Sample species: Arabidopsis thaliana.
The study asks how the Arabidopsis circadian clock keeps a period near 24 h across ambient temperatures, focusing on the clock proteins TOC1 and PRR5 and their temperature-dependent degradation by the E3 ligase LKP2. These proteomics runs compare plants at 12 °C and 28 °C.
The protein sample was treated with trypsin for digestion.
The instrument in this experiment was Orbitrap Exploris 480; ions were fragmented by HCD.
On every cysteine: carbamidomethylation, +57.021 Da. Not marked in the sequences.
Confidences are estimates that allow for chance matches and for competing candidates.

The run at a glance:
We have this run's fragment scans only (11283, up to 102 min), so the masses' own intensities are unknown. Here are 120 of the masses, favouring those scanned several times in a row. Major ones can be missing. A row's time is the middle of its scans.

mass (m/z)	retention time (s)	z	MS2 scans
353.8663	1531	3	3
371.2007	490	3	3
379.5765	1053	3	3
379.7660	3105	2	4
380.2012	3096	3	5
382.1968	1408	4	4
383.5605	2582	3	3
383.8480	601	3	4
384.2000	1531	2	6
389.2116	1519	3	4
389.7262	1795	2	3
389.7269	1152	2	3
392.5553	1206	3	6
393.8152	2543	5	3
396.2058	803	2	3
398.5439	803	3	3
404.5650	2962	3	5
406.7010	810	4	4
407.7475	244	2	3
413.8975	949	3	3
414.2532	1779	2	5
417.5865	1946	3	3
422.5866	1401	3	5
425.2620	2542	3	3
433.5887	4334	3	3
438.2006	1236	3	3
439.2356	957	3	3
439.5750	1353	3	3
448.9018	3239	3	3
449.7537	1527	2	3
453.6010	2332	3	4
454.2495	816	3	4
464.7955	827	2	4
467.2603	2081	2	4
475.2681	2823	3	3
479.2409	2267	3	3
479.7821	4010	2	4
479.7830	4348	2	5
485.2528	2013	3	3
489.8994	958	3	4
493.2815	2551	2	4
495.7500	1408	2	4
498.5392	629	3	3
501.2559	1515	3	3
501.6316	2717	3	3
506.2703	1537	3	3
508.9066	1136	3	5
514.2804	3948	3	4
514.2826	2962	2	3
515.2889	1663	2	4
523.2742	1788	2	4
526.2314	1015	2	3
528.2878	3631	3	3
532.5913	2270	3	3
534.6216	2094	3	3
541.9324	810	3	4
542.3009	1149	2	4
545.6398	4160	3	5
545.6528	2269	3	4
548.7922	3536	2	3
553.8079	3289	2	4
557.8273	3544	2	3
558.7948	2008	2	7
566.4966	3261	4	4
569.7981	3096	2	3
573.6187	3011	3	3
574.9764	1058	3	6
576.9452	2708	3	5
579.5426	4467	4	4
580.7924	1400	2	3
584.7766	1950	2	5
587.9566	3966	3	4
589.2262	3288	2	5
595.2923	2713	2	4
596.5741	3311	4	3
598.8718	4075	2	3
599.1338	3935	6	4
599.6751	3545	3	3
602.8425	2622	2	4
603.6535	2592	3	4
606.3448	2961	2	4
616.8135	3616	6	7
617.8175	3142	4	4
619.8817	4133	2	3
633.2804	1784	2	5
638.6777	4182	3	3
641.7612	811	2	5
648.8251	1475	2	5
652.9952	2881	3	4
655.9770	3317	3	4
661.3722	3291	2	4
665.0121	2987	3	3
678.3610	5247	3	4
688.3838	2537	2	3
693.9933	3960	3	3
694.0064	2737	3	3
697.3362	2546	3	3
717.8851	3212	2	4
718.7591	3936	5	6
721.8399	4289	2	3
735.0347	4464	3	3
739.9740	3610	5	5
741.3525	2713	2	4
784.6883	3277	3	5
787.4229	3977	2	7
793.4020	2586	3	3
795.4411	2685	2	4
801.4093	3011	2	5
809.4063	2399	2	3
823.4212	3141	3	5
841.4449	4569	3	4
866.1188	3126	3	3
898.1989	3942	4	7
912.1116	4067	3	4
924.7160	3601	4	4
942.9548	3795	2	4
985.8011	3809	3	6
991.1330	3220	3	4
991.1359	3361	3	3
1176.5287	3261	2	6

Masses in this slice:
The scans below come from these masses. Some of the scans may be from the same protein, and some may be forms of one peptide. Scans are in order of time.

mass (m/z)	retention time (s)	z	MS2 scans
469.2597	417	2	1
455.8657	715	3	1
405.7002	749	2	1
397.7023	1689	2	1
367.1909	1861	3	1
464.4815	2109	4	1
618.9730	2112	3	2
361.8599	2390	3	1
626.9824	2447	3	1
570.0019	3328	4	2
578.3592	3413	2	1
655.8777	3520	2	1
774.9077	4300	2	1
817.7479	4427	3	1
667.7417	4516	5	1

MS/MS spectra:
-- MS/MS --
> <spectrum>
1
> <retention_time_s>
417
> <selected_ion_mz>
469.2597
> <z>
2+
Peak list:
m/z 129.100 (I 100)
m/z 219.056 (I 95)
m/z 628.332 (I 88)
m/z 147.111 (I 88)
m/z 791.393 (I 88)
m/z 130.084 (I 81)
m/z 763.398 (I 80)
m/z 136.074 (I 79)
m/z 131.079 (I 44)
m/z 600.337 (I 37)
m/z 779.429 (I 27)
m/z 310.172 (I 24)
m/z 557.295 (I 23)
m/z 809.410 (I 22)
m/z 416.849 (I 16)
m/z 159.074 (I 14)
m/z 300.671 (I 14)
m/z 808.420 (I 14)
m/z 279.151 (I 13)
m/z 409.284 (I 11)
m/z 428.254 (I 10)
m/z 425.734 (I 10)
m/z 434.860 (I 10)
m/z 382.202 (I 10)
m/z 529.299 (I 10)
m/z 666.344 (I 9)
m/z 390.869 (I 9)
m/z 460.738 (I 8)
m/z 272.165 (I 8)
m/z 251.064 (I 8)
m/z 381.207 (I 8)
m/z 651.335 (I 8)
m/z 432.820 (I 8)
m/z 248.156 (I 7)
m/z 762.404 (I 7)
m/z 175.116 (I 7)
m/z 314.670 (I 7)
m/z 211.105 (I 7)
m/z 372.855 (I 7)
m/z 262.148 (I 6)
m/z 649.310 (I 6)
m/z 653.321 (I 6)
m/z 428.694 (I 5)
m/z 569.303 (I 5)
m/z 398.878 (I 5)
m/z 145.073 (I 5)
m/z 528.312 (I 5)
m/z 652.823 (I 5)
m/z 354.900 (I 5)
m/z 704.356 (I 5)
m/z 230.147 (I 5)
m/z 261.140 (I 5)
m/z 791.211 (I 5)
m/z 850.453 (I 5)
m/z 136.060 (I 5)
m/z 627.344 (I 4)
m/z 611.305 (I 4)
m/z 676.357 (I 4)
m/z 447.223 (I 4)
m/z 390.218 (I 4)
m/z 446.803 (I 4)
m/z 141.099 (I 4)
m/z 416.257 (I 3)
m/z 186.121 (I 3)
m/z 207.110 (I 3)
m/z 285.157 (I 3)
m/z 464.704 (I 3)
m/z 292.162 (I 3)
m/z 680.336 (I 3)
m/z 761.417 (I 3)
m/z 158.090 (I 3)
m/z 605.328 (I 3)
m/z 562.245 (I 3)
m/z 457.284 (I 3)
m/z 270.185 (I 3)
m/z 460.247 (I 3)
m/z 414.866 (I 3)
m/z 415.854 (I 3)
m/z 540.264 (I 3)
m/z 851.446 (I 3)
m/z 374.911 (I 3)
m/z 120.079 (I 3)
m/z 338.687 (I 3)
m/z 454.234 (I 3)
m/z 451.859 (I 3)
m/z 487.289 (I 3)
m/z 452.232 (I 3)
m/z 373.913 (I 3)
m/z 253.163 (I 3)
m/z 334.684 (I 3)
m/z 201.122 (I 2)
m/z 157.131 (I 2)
Best candidate: SALREAYK
Confidence in the match: high
From: Large ribosomal subunit protein uL29z (RPL35A, Q9SF53) (or a close relative)
Peak annotations: y1-H2O at 129.100 | y1-NH3 at 130.084 | a2 at 131.079 | imm. Y at 136.074 | y1 at 147.111 | b2 at 159.074 | b5(2+) at 279.151 | y2-H2O at 292.162 | y2 at 310.172 | b6(2+) at 314.670 | y3 at 381.207 | y6(2+) at 390.218 | y7(2+) at 425.734 | b4 at 428.254 | parent-H2O(2+) at 460.247 | parent-NH3(2+) at 460.738 | a5 at 529.299 | b5-NH3 at 540.264 | b5 at 557.295 | a6 at 600.337 | b6-NH3 at 611.305 | b6 at 628.332 | y5 at 666.344 | y6-H2O at 761.417 | y6-NH3 at 762.404 | a7 at 763.398 | y6 at 779.429 | b7 at 791.393

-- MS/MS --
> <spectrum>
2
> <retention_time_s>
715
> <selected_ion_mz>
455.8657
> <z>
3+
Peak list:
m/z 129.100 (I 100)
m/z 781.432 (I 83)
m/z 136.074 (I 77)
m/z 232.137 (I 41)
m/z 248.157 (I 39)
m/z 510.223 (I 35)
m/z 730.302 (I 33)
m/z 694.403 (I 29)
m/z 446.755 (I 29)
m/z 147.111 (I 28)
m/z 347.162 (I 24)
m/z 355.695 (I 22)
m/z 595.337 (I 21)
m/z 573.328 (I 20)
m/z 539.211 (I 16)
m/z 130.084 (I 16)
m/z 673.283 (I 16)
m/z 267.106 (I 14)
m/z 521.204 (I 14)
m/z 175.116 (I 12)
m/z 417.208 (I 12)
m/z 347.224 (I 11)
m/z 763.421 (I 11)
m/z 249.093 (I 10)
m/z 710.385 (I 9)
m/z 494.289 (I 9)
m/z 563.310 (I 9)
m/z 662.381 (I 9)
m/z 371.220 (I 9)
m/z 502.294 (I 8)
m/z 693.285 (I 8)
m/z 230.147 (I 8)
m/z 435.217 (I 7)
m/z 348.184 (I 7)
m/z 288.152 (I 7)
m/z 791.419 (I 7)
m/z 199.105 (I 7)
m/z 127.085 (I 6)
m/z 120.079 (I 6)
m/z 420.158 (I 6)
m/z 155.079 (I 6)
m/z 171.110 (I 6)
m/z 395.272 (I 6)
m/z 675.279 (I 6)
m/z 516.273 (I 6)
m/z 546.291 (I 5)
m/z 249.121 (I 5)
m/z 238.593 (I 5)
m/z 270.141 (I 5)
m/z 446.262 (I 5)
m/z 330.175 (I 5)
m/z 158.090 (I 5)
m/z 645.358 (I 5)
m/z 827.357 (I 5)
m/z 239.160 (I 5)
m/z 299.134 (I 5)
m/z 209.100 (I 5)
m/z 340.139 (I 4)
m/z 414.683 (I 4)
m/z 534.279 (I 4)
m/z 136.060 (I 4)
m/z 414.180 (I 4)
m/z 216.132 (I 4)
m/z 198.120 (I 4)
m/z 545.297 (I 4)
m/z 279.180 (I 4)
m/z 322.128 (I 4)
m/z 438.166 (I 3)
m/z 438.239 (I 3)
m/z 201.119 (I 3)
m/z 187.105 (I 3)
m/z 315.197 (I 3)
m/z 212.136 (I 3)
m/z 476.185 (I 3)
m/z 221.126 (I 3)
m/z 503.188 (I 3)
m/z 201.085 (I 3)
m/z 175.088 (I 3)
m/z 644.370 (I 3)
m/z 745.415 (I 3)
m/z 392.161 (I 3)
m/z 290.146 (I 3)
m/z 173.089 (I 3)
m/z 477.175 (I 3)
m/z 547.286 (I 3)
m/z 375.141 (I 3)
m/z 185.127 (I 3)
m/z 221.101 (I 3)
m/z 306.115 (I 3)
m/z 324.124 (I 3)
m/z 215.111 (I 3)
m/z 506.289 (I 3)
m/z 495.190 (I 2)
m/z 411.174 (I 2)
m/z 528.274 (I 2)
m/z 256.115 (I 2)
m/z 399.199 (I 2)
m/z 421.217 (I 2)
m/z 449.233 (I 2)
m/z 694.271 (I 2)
Best candidate: EHGNTPGYYDGR
Confidence in the match: high
From: Ribulose bisphosphate carboxylase small subunit 2B, chloroplastic (RBCS-2B, P10797) (or a close relative)
Peak annotations: imm. Y at 136.074 | y1-NH3 at 158.090 | y1 at 175.116 | y2-NH3 at 215.111 | y2 at 232.137 | b2-H2O at 249.093 | b2 at 267.106 | b3-H2O at 306.115 | b3 at 324.124 | y3 at 347.162 | y7(2+) at 414.180 | y7(2+) iso1 at 414.683 | b4-H2O at 420.158 | b4 at 438.166 | y4 at 510.223 | b5-H2O at 521.204 | b5 at 539.211 | y5 at 673.283 | b7-H2O at 675.279 | b7 at 693.285 | y6 at 730.302 | y7 at 827.357
Probable co-eluting peptide: KSVTFVTK [z=2] - y1 at 147.111 | b2 at 216.132 | y2 at 248.157 | b3 at 315.197 | y3 at 347.224 | y4 at 494.289 | b5 at 563.310 | y5 at 595.337 | b6 at 662.381 | y6 at 694.403 | b7 at 763.421 | y7 at 781.432

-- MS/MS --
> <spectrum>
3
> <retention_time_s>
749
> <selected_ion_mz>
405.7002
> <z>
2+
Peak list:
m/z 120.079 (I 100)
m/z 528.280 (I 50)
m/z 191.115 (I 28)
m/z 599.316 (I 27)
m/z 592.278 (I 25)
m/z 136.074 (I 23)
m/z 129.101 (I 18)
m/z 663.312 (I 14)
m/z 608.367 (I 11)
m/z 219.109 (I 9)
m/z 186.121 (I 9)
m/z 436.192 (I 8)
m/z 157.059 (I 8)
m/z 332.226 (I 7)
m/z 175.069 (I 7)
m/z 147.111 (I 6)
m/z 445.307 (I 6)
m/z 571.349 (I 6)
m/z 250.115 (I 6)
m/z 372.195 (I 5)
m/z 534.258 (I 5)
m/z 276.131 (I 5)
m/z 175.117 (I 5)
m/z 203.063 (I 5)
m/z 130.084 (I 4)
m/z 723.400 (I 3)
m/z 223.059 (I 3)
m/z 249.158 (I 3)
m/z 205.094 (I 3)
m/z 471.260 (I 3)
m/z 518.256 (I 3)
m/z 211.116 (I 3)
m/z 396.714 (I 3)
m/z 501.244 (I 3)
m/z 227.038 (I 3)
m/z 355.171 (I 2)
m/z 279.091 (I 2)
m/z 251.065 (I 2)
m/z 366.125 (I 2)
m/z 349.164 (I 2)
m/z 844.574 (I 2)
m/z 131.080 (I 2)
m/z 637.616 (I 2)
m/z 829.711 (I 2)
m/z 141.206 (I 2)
Best candidate: FAGVNM(+15.99)R
Confidence in the match: fairly high
From: Small ribosomal subunit protein uS9x (RPS16C, Q42340) (or a close relative)
Peak annotations: imm. F at 120.079 | y1 at 175.117 | a2 at 191.115 | b2 at 219.109 | b3 at 276.131 | y3-CH4SO at 372.195 | y3 at 436.192 | y4-CH4SO at 471.260 | y5-CH4SO at 528.280 | y5 at 592.278 | y6-CH4SO at 599.316 | y6 at 663.312

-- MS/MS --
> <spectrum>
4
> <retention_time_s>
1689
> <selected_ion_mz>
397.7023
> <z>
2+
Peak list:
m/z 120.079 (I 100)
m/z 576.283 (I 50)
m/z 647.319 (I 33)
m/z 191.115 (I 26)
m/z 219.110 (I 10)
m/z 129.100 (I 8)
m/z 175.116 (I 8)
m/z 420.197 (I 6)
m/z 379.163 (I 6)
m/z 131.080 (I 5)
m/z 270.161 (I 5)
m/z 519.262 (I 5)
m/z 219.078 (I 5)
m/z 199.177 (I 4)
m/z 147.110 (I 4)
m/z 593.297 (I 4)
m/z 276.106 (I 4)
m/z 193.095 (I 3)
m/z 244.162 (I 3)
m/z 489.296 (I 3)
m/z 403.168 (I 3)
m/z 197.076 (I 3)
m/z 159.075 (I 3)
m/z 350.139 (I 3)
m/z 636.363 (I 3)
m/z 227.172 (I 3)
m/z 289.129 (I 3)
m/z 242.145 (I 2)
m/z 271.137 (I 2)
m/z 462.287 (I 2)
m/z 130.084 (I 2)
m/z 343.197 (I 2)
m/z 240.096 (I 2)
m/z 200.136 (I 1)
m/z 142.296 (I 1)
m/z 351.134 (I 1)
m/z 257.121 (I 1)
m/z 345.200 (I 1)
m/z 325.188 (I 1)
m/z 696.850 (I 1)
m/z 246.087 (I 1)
Compared with scan 3, this peptide measures about 16.00 Da lighter. Recurring here: that scan's b2 and y1. Moved by the same mass: scan 3's y3 to 420.197, y5 to 576.283, y6 to 647.319.
Best candidate: FAGVNMR
Confidence in the match: high
From: Small ribosomal subunit protein uS9x (RPS16C, Q42340) (or a close relative)
Peak annotations: imm. F at 120.079 | y1 at 175.116 | a2 at 191.115 | b2 at 219.110 | internal NM at 246.087 | internal GVN at 271.137 | y2-NH3 at 289.129 | y3-NH3 at 403.168 | y3 at 420.197 | y4 at 519.262 | y5 at 576.283 | y6 at 647.319

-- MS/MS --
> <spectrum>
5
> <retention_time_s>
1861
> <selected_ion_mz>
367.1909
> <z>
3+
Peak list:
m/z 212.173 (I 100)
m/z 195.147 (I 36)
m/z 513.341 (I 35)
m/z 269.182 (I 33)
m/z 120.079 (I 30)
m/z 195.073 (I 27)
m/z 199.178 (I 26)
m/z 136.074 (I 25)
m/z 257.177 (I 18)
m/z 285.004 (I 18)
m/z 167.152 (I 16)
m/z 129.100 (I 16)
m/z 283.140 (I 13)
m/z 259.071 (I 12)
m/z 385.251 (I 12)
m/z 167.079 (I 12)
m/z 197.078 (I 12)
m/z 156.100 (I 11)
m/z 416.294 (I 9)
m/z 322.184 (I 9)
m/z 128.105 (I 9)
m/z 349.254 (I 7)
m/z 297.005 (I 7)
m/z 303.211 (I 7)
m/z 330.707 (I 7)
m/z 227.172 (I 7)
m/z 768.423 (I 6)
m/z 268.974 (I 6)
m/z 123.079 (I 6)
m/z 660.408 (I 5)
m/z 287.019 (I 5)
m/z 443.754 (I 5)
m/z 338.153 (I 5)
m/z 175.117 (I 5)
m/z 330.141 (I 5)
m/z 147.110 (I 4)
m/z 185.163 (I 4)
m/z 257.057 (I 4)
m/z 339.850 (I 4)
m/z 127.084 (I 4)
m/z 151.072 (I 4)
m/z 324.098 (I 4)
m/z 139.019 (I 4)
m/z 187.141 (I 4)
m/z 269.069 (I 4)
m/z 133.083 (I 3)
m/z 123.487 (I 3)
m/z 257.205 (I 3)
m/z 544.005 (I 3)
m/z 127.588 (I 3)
Best candidate: EM(+15.99)YFPIRK
Confidence in the match: high
From: Large ribosomal subunit protein uL29z (RPL35A, Q9SF53) (or a close relative)
Peak annotations: imm. F at 120.079 | y1-H2O at 129.100 | imm. Y at 136.074 | y1 at 147.110 | y4(2+) at 257.177 | b2-H2O at 259.071 | y2 at 303.211 | y5(2+) at 330.707 | y3 at 416.294 | y4 at 513.341 | y5 at 660.408

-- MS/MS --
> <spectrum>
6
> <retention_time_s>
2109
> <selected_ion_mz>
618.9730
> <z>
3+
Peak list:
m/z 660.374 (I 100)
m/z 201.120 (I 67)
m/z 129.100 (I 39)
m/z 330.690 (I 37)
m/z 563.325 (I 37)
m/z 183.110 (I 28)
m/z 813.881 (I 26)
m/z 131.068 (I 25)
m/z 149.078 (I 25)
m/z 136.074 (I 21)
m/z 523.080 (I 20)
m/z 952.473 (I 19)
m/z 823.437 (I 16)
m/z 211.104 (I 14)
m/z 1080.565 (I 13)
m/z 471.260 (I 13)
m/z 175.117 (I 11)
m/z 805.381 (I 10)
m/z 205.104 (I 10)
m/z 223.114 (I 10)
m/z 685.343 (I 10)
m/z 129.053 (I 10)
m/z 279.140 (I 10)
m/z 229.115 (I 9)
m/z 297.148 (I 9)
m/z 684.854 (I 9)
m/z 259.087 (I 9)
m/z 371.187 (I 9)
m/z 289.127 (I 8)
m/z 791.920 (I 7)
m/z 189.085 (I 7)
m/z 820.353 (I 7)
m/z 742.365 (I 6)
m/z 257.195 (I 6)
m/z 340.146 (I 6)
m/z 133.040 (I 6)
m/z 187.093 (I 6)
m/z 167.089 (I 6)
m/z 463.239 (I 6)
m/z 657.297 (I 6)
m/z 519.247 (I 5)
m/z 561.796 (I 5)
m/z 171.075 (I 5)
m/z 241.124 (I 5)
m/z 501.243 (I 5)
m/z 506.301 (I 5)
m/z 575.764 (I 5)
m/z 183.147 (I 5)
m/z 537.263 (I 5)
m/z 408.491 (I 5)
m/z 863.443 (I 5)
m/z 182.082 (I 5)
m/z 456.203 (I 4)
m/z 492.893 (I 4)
Best candidate: EVEECKKEYPGAFIR
Confidence in the match: high
From: Ribulose bisphosphate carboxylase small subunit 2B, chloroplastic (RBCS-2B, P10797) (or a close relative)
Peak annotations: imm. C(cam) at 133.040 | imm. Y at 136.074 | y1 at 175.117 | a2 at 201.120 | b2-H2O at 211.104 | b2 at 229.115 | internal KK at 257.195 | internal EE at 259.087 | internal CK at 289.127 | y6(2+) at 330.690 | b3-H2O at 340.146 | y4 at 506.301 | y5 at 563.325 | y6 at 660.374 | y11(2+) at 684.854 | y13-NH3(2+) at 805.381 | y13(2+) at 813.881 | y7 at 823.437 | y8 at 952.473 | y9 at 1080.565

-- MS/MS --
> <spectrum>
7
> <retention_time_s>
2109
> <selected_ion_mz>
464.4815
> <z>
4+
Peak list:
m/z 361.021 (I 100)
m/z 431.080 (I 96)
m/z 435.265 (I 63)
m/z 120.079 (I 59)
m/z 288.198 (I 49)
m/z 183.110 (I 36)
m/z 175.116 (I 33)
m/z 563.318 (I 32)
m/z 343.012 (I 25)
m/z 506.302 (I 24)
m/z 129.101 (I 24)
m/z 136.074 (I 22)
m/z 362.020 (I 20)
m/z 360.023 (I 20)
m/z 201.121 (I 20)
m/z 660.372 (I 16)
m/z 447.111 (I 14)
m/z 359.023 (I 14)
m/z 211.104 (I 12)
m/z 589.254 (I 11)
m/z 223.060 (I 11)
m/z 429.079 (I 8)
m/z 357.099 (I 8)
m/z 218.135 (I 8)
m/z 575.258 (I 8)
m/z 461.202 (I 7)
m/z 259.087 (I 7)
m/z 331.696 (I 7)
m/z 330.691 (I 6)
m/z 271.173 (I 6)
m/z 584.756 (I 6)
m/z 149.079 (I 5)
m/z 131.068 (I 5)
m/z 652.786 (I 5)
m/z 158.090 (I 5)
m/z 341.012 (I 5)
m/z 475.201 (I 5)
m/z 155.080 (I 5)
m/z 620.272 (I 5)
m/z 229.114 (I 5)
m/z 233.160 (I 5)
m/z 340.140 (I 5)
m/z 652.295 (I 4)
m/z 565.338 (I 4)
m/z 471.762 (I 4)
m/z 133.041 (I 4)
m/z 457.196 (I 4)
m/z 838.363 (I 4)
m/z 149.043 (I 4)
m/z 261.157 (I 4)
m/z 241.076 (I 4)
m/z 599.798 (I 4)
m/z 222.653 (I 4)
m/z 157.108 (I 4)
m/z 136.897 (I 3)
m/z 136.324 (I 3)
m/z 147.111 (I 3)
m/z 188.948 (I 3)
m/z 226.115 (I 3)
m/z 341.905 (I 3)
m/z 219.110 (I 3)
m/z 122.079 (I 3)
The same neutral mass as scan 6, at another charge and at about the same time. Shared peaks include scan 6's b2, y1, y4, y5, y6 and y6(2+).
Best candidate: EVEECKKEYPGAFIR
Confidence in the match: fairly high
From: Ribulose bisphosphate carboxylase small subunit 2B, chloroplastic (RBCS-2B, P10797) (or a close relative)
Peak annotations: imm. F at 120.079 | imm. C(cam) at 133.041 | imm. Y at 136.074 | y1-NH3 at 158.090 | y1 at 175.116 | a2 at 201.121 | b2-H2O at 211.104 | y3(2+) at 218.135 | internal PGA at 226.115 | b2 at 229.114 | y2-NH3 at 271.173 | y2 at 288.198 | y6(2+) at 330.691 | y3 at 435.265 | y4 at 506.302 | y5 at 563.318 | b9-H2O(2+) at 589.254 | y6 at 660.372

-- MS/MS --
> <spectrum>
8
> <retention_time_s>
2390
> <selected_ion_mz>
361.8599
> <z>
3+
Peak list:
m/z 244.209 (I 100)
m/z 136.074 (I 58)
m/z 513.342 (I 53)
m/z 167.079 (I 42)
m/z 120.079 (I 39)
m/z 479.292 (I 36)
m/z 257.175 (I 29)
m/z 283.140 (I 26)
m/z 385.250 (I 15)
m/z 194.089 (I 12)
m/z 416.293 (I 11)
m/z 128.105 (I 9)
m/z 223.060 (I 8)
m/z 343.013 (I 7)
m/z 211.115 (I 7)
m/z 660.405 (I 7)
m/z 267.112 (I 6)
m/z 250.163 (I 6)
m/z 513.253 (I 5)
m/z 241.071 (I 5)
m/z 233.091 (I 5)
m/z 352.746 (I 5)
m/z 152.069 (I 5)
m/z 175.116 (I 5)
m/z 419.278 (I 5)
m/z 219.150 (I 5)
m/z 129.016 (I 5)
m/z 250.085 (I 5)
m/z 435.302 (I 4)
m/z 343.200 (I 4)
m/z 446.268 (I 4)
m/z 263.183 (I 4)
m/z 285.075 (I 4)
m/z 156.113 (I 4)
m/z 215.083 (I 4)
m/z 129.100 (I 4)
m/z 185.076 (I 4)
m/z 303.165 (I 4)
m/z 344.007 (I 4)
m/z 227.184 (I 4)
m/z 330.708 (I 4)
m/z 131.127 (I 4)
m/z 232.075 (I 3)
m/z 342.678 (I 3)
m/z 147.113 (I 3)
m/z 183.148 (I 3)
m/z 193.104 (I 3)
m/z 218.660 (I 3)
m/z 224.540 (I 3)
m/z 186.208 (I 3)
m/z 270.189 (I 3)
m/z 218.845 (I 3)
Relative to scan 5, the neutral mass is about 15.99 Da lighter. Shared peaks include that scan's y1, y3, y4, y4(2+), y5 and y5(2+).
Best candidate: EMYFPIRK
Confidence in the match: high
From: Large ribosomal subunit protein uL29z (RPL35A, Q9SF53) (or a close relative)
Peak annotations: imm. F at 120.079 | y1-H2O at 129.100 | imm. Y at 136.074 | y1 at 147.113 | a2 at 233.091 | y4(2+) at 257.175 | y5(2+) at 330.708 | y3 at 416.293 | y4 at 513.342 | y5 at 660.405

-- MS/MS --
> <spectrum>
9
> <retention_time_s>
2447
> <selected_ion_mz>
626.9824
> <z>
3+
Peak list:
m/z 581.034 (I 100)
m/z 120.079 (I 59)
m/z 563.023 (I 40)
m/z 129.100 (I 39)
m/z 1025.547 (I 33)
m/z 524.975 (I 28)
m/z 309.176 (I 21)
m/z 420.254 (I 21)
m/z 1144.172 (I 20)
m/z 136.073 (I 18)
Best candidate: KKYIYTIDDDCFVAK
Confidence in the match: low
From: UDP-arabinopyranose mutase 3 (RGP3, O22666) (or a close relative), if the peptide is right
Peak annotations: imm. F at 120.079 | b2(2+) at 129.100 | imm. Y at 136.073 | b3 at 420.254 | b8 at 1025.547

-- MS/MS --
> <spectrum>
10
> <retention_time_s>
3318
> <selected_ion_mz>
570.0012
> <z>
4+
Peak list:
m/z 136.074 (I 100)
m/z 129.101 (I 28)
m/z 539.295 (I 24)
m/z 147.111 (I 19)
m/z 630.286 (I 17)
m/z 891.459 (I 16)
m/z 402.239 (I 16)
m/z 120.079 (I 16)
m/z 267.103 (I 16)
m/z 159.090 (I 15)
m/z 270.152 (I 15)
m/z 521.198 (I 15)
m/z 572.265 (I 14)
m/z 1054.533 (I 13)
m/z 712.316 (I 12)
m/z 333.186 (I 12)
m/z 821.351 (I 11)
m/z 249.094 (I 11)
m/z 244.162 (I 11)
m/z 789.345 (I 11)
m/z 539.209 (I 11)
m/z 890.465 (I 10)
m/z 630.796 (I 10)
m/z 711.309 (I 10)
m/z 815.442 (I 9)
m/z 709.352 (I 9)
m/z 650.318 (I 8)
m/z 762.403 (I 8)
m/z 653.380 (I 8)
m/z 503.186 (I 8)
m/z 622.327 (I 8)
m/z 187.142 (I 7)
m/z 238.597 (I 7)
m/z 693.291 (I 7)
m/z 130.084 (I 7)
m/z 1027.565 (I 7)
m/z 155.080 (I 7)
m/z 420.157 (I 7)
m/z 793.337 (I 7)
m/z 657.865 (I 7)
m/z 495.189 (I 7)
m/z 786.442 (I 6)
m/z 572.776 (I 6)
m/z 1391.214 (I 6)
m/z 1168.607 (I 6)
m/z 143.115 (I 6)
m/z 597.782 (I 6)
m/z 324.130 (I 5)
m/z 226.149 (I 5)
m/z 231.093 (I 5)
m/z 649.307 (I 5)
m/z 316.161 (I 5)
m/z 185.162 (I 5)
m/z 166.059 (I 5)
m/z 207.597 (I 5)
Relative to scan 2, this peptide measures about 911.40 Da heavier. The peaks in common include scan 2's b2, b3, b5 and b7.
Best candidate: EHGNTPGYYDGRYWTM(+15.99)WK
Confidence in the match: fairly high
From: Ribulose bisphosphate carboxylase small subunit 2B, chloroplastic (RBCS-2B, P10797) (or a close relative)
Peak annotations: y1-H2O at 129.101 | y1-NH3 at 130.084 | imm. Y at 136.074 | y1 at 147.111 | imm. W at 159.090 | b2-H2O at 249.094 | b2 at 267.103 | y2-NH3 at 316.161 | b3 at 324.130 | y2 at 333.186 | b4-H2O at 420.157 | b5-H2O at 521.198 | b5 at 539.209 | y8(2+) at 572.265 | b7 at 693.291 | y10(2+) at 711.309 | y12(2+) at 821.351
Probable co-eluting peptide: RIEYSLQYIHGIGR [z=3] - y4 at 402.239 | y5 at 539.295 | b6 at 762.403 | y7 at 815.442 | b7 at 890.465

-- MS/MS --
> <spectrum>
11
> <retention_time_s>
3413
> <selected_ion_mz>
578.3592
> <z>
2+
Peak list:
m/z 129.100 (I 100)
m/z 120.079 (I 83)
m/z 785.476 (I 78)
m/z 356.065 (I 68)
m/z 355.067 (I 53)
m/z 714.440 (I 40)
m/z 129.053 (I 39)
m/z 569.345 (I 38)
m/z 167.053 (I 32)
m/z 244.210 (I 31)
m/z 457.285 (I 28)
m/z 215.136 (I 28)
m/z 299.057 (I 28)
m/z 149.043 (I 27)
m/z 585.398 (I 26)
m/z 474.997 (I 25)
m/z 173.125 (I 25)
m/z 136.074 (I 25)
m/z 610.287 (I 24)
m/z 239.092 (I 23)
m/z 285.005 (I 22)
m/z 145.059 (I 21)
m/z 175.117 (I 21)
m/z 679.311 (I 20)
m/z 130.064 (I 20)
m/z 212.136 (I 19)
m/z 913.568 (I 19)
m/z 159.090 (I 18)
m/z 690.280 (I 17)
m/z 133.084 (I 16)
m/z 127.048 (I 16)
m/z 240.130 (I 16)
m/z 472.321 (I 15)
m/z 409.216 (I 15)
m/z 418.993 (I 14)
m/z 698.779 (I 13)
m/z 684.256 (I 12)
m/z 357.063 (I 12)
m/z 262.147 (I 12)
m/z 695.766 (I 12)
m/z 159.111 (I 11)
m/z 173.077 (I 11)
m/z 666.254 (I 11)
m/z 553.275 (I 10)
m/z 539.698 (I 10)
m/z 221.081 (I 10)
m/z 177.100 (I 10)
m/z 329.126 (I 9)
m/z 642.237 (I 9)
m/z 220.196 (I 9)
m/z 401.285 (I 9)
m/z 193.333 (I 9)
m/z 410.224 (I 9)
Best candidate: ELKAELALLR
Confidence in the match: high
From: Large ribosomal subunit protein uL29z (RPL35A, Q9SF53)
Peak annotations: y1 at 175.117 | a2 at 215.136 | y3 at 401.285 | y8(2+) at 457.285 | y4 at 472.321 | parent-H2O(2+) at 569.345 | y5 at 585.398 | y6 at 714.440 | y7 at 785.476 | y8 at 913.568

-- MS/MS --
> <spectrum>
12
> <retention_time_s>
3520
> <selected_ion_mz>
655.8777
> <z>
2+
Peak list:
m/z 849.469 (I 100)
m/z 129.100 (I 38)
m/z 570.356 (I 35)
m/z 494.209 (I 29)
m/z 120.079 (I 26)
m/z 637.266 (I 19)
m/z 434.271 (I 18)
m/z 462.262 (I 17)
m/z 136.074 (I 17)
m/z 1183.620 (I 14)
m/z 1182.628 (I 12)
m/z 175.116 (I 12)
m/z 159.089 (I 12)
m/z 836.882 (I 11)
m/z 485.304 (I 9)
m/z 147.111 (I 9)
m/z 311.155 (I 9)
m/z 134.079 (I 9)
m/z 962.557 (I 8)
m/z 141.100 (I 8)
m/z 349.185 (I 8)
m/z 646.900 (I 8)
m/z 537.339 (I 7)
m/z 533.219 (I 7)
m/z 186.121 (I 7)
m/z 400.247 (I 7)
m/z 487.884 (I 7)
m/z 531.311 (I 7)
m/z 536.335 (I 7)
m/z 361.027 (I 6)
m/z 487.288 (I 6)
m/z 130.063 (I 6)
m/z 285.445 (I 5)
Best candidate: KGYIPLSTYLR
Confidence in the match: high
From: Large ribosomal subunit protein eL21z/eL21y (RPL21A, Q43291) (or a close relative)
Peak annotations: imm. Y at 136.074 | y1 at 175.116 | b2 at 186.121 | b3 at 349.185 | a4 at 434.271 | b4 at 462.262 | y7 at 849.469 | y8 at 962.557 | y10 at 1182.628

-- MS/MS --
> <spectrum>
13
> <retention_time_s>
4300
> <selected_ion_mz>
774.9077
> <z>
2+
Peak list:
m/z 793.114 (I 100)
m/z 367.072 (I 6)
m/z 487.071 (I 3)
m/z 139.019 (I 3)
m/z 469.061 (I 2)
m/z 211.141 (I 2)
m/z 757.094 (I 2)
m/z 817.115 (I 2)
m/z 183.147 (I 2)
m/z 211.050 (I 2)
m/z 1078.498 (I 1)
Best candidate: LPLFGCTDSAQVLK
Confidence in the match: low
From: Ribulose bisphosphate carboxylase small subunit 2B, chloroplastic (RBCS-2B, P10797) (or a close relative), if the peptide is right
Peak annotations: a2 at 183.147 | b2 at 211.141

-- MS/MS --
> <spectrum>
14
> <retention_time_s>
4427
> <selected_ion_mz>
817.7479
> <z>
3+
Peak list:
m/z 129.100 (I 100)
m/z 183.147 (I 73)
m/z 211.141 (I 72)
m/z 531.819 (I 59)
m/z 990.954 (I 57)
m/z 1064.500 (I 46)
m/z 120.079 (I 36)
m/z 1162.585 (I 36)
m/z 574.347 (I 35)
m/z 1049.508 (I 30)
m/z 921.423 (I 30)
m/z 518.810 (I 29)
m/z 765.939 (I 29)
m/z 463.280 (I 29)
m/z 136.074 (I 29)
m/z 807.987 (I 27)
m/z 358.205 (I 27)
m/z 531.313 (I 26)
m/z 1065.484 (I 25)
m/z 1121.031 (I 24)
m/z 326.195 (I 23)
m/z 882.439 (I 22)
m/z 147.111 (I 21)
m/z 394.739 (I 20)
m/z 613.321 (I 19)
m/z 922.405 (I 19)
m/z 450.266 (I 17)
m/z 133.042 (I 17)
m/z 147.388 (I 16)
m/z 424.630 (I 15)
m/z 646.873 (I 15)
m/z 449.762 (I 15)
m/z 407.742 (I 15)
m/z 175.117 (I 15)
Best candidate: LPLFGCTDSAQVLKEVEECKK
Confidence in the match: fairly high
From: Ribulose bisphosphate carboxylase small subunit 2B, chloroplastic (RBCS-2B, P10797) (or a close relative)
Peak annotations: imm. F at 120.079 | y1-H2O at 129.100 | imm. C(cam) at 133.042 | y1 at 147.111 | a2 at 183.147 | b2 at 211.141 | internal PLF at 358.205 | y15(2+) at 882.439 | y7 at 921.423 | y17(2+) at 990.954 | y8 at 1049.508 | y18(2+) at 1064.500 | y19(2+) at 1121.031 | y9 at 1162.585

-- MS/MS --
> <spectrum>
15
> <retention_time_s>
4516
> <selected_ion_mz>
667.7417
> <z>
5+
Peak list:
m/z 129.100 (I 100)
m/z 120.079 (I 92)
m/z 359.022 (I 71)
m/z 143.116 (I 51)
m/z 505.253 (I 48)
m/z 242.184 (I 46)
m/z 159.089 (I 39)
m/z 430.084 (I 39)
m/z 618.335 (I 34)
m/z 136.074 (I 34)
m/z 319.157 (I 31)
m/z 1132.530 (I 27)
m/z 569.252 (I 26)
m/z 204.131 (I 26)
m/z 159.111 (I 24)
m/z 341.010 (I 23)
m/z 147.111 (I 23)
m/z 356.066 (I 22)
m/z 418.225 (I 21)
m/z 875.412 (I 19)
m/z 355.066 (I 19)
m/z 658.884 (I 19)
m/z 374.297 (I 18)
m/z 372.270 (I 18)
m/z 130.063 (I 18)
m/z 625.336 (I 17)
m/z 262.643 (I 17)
Best candidate: QASHLLKYDSTLGIFDADVKPSGDSALSVDGK
Confidence in the match: low
From: Glyceraldehyde-3-phosphate dehydrogenase GAPA2, chloroplastic (GAPA2, Q9LPW0), if the peptide is right
Peak annotations: imm. F at 120.079 | y1-H2O at 129.100 | imm. Y at 136.074 | y1 at 147.111 | y2 at 204.131 | y3 at 319.157 | y4 at 418.225 | y5 at 505.253 | y6 at 618.335 | y12 at 1132.530

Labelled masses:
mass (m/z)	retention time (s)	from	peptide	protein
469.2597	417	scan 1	SALREAYK	RPL35A (or a close relative)
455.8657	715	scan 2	EHGNTPGYYDGR	RBCS-2B (or a close relative)
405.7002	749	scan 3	FAGVNM(+15.99)R	RPS16C (or a close relative)
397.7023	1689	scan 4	FAGVNMR	RPS16C (or a close relative)
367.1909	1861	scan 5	EM(+15.99)YFPIRK	RPL35A (or a close relative)
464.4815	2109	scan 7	EVEECKKEYPGAFIR	RBCS-2B (or a close relative)
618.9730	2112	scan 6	EVEECKKEYPGAFIR	RBCS-2B (or a close relative)
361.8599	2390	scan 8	EMYFPIRK	RPL35A (or a close relative)
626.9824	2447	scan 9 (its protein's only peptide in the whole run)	KKYIYTIDDDCFVAK (uncertain)	RGP3 (or a close relative), if the peptide is right (rests on one peptide)
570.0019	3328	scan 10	EHGNTPGYYDGRYWTM(+15.99)WK	RBCS-2B (or a close relative)
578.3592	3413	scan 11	ELKAELALLR	RPL35A
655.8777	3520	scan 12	KGYIPLSTYLR	RPL21A (or a close relative)
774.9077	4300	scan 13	LPLFGCTDSAQVLK (uncertain)	RBCS-2B (or a close relative), if the peptide is right
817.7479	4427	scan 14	LPLFGCTDSAQVLKEVEECKK	RBCS-2B (or a close relative)
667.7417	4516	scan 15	QASHLLKYDSTLGIFDADVKPSGDSALSVDGK (uncertain)	GAPA2, if the peptide is right

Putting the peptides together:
- Scans 1, 5, 8 and 11: 3 peptides of Large ribosomal subunit protein uL29z (RPL35A, Q9SF53). These scans cover residues 23-32, 67-74 and 111-118 of its 123 residues. 2 of the peptides could also come from a close relative.
- Scans 2, 6, 7, 10 and 14: 4 peptides of Ribulose bisphosphate carboxylase small subunit 2B, chloroplastic (RBCS-2B, P10797). These scans cover residues 109-155 of its 181 residues. Each could also come from a close relative. Scan 13 may belong here too.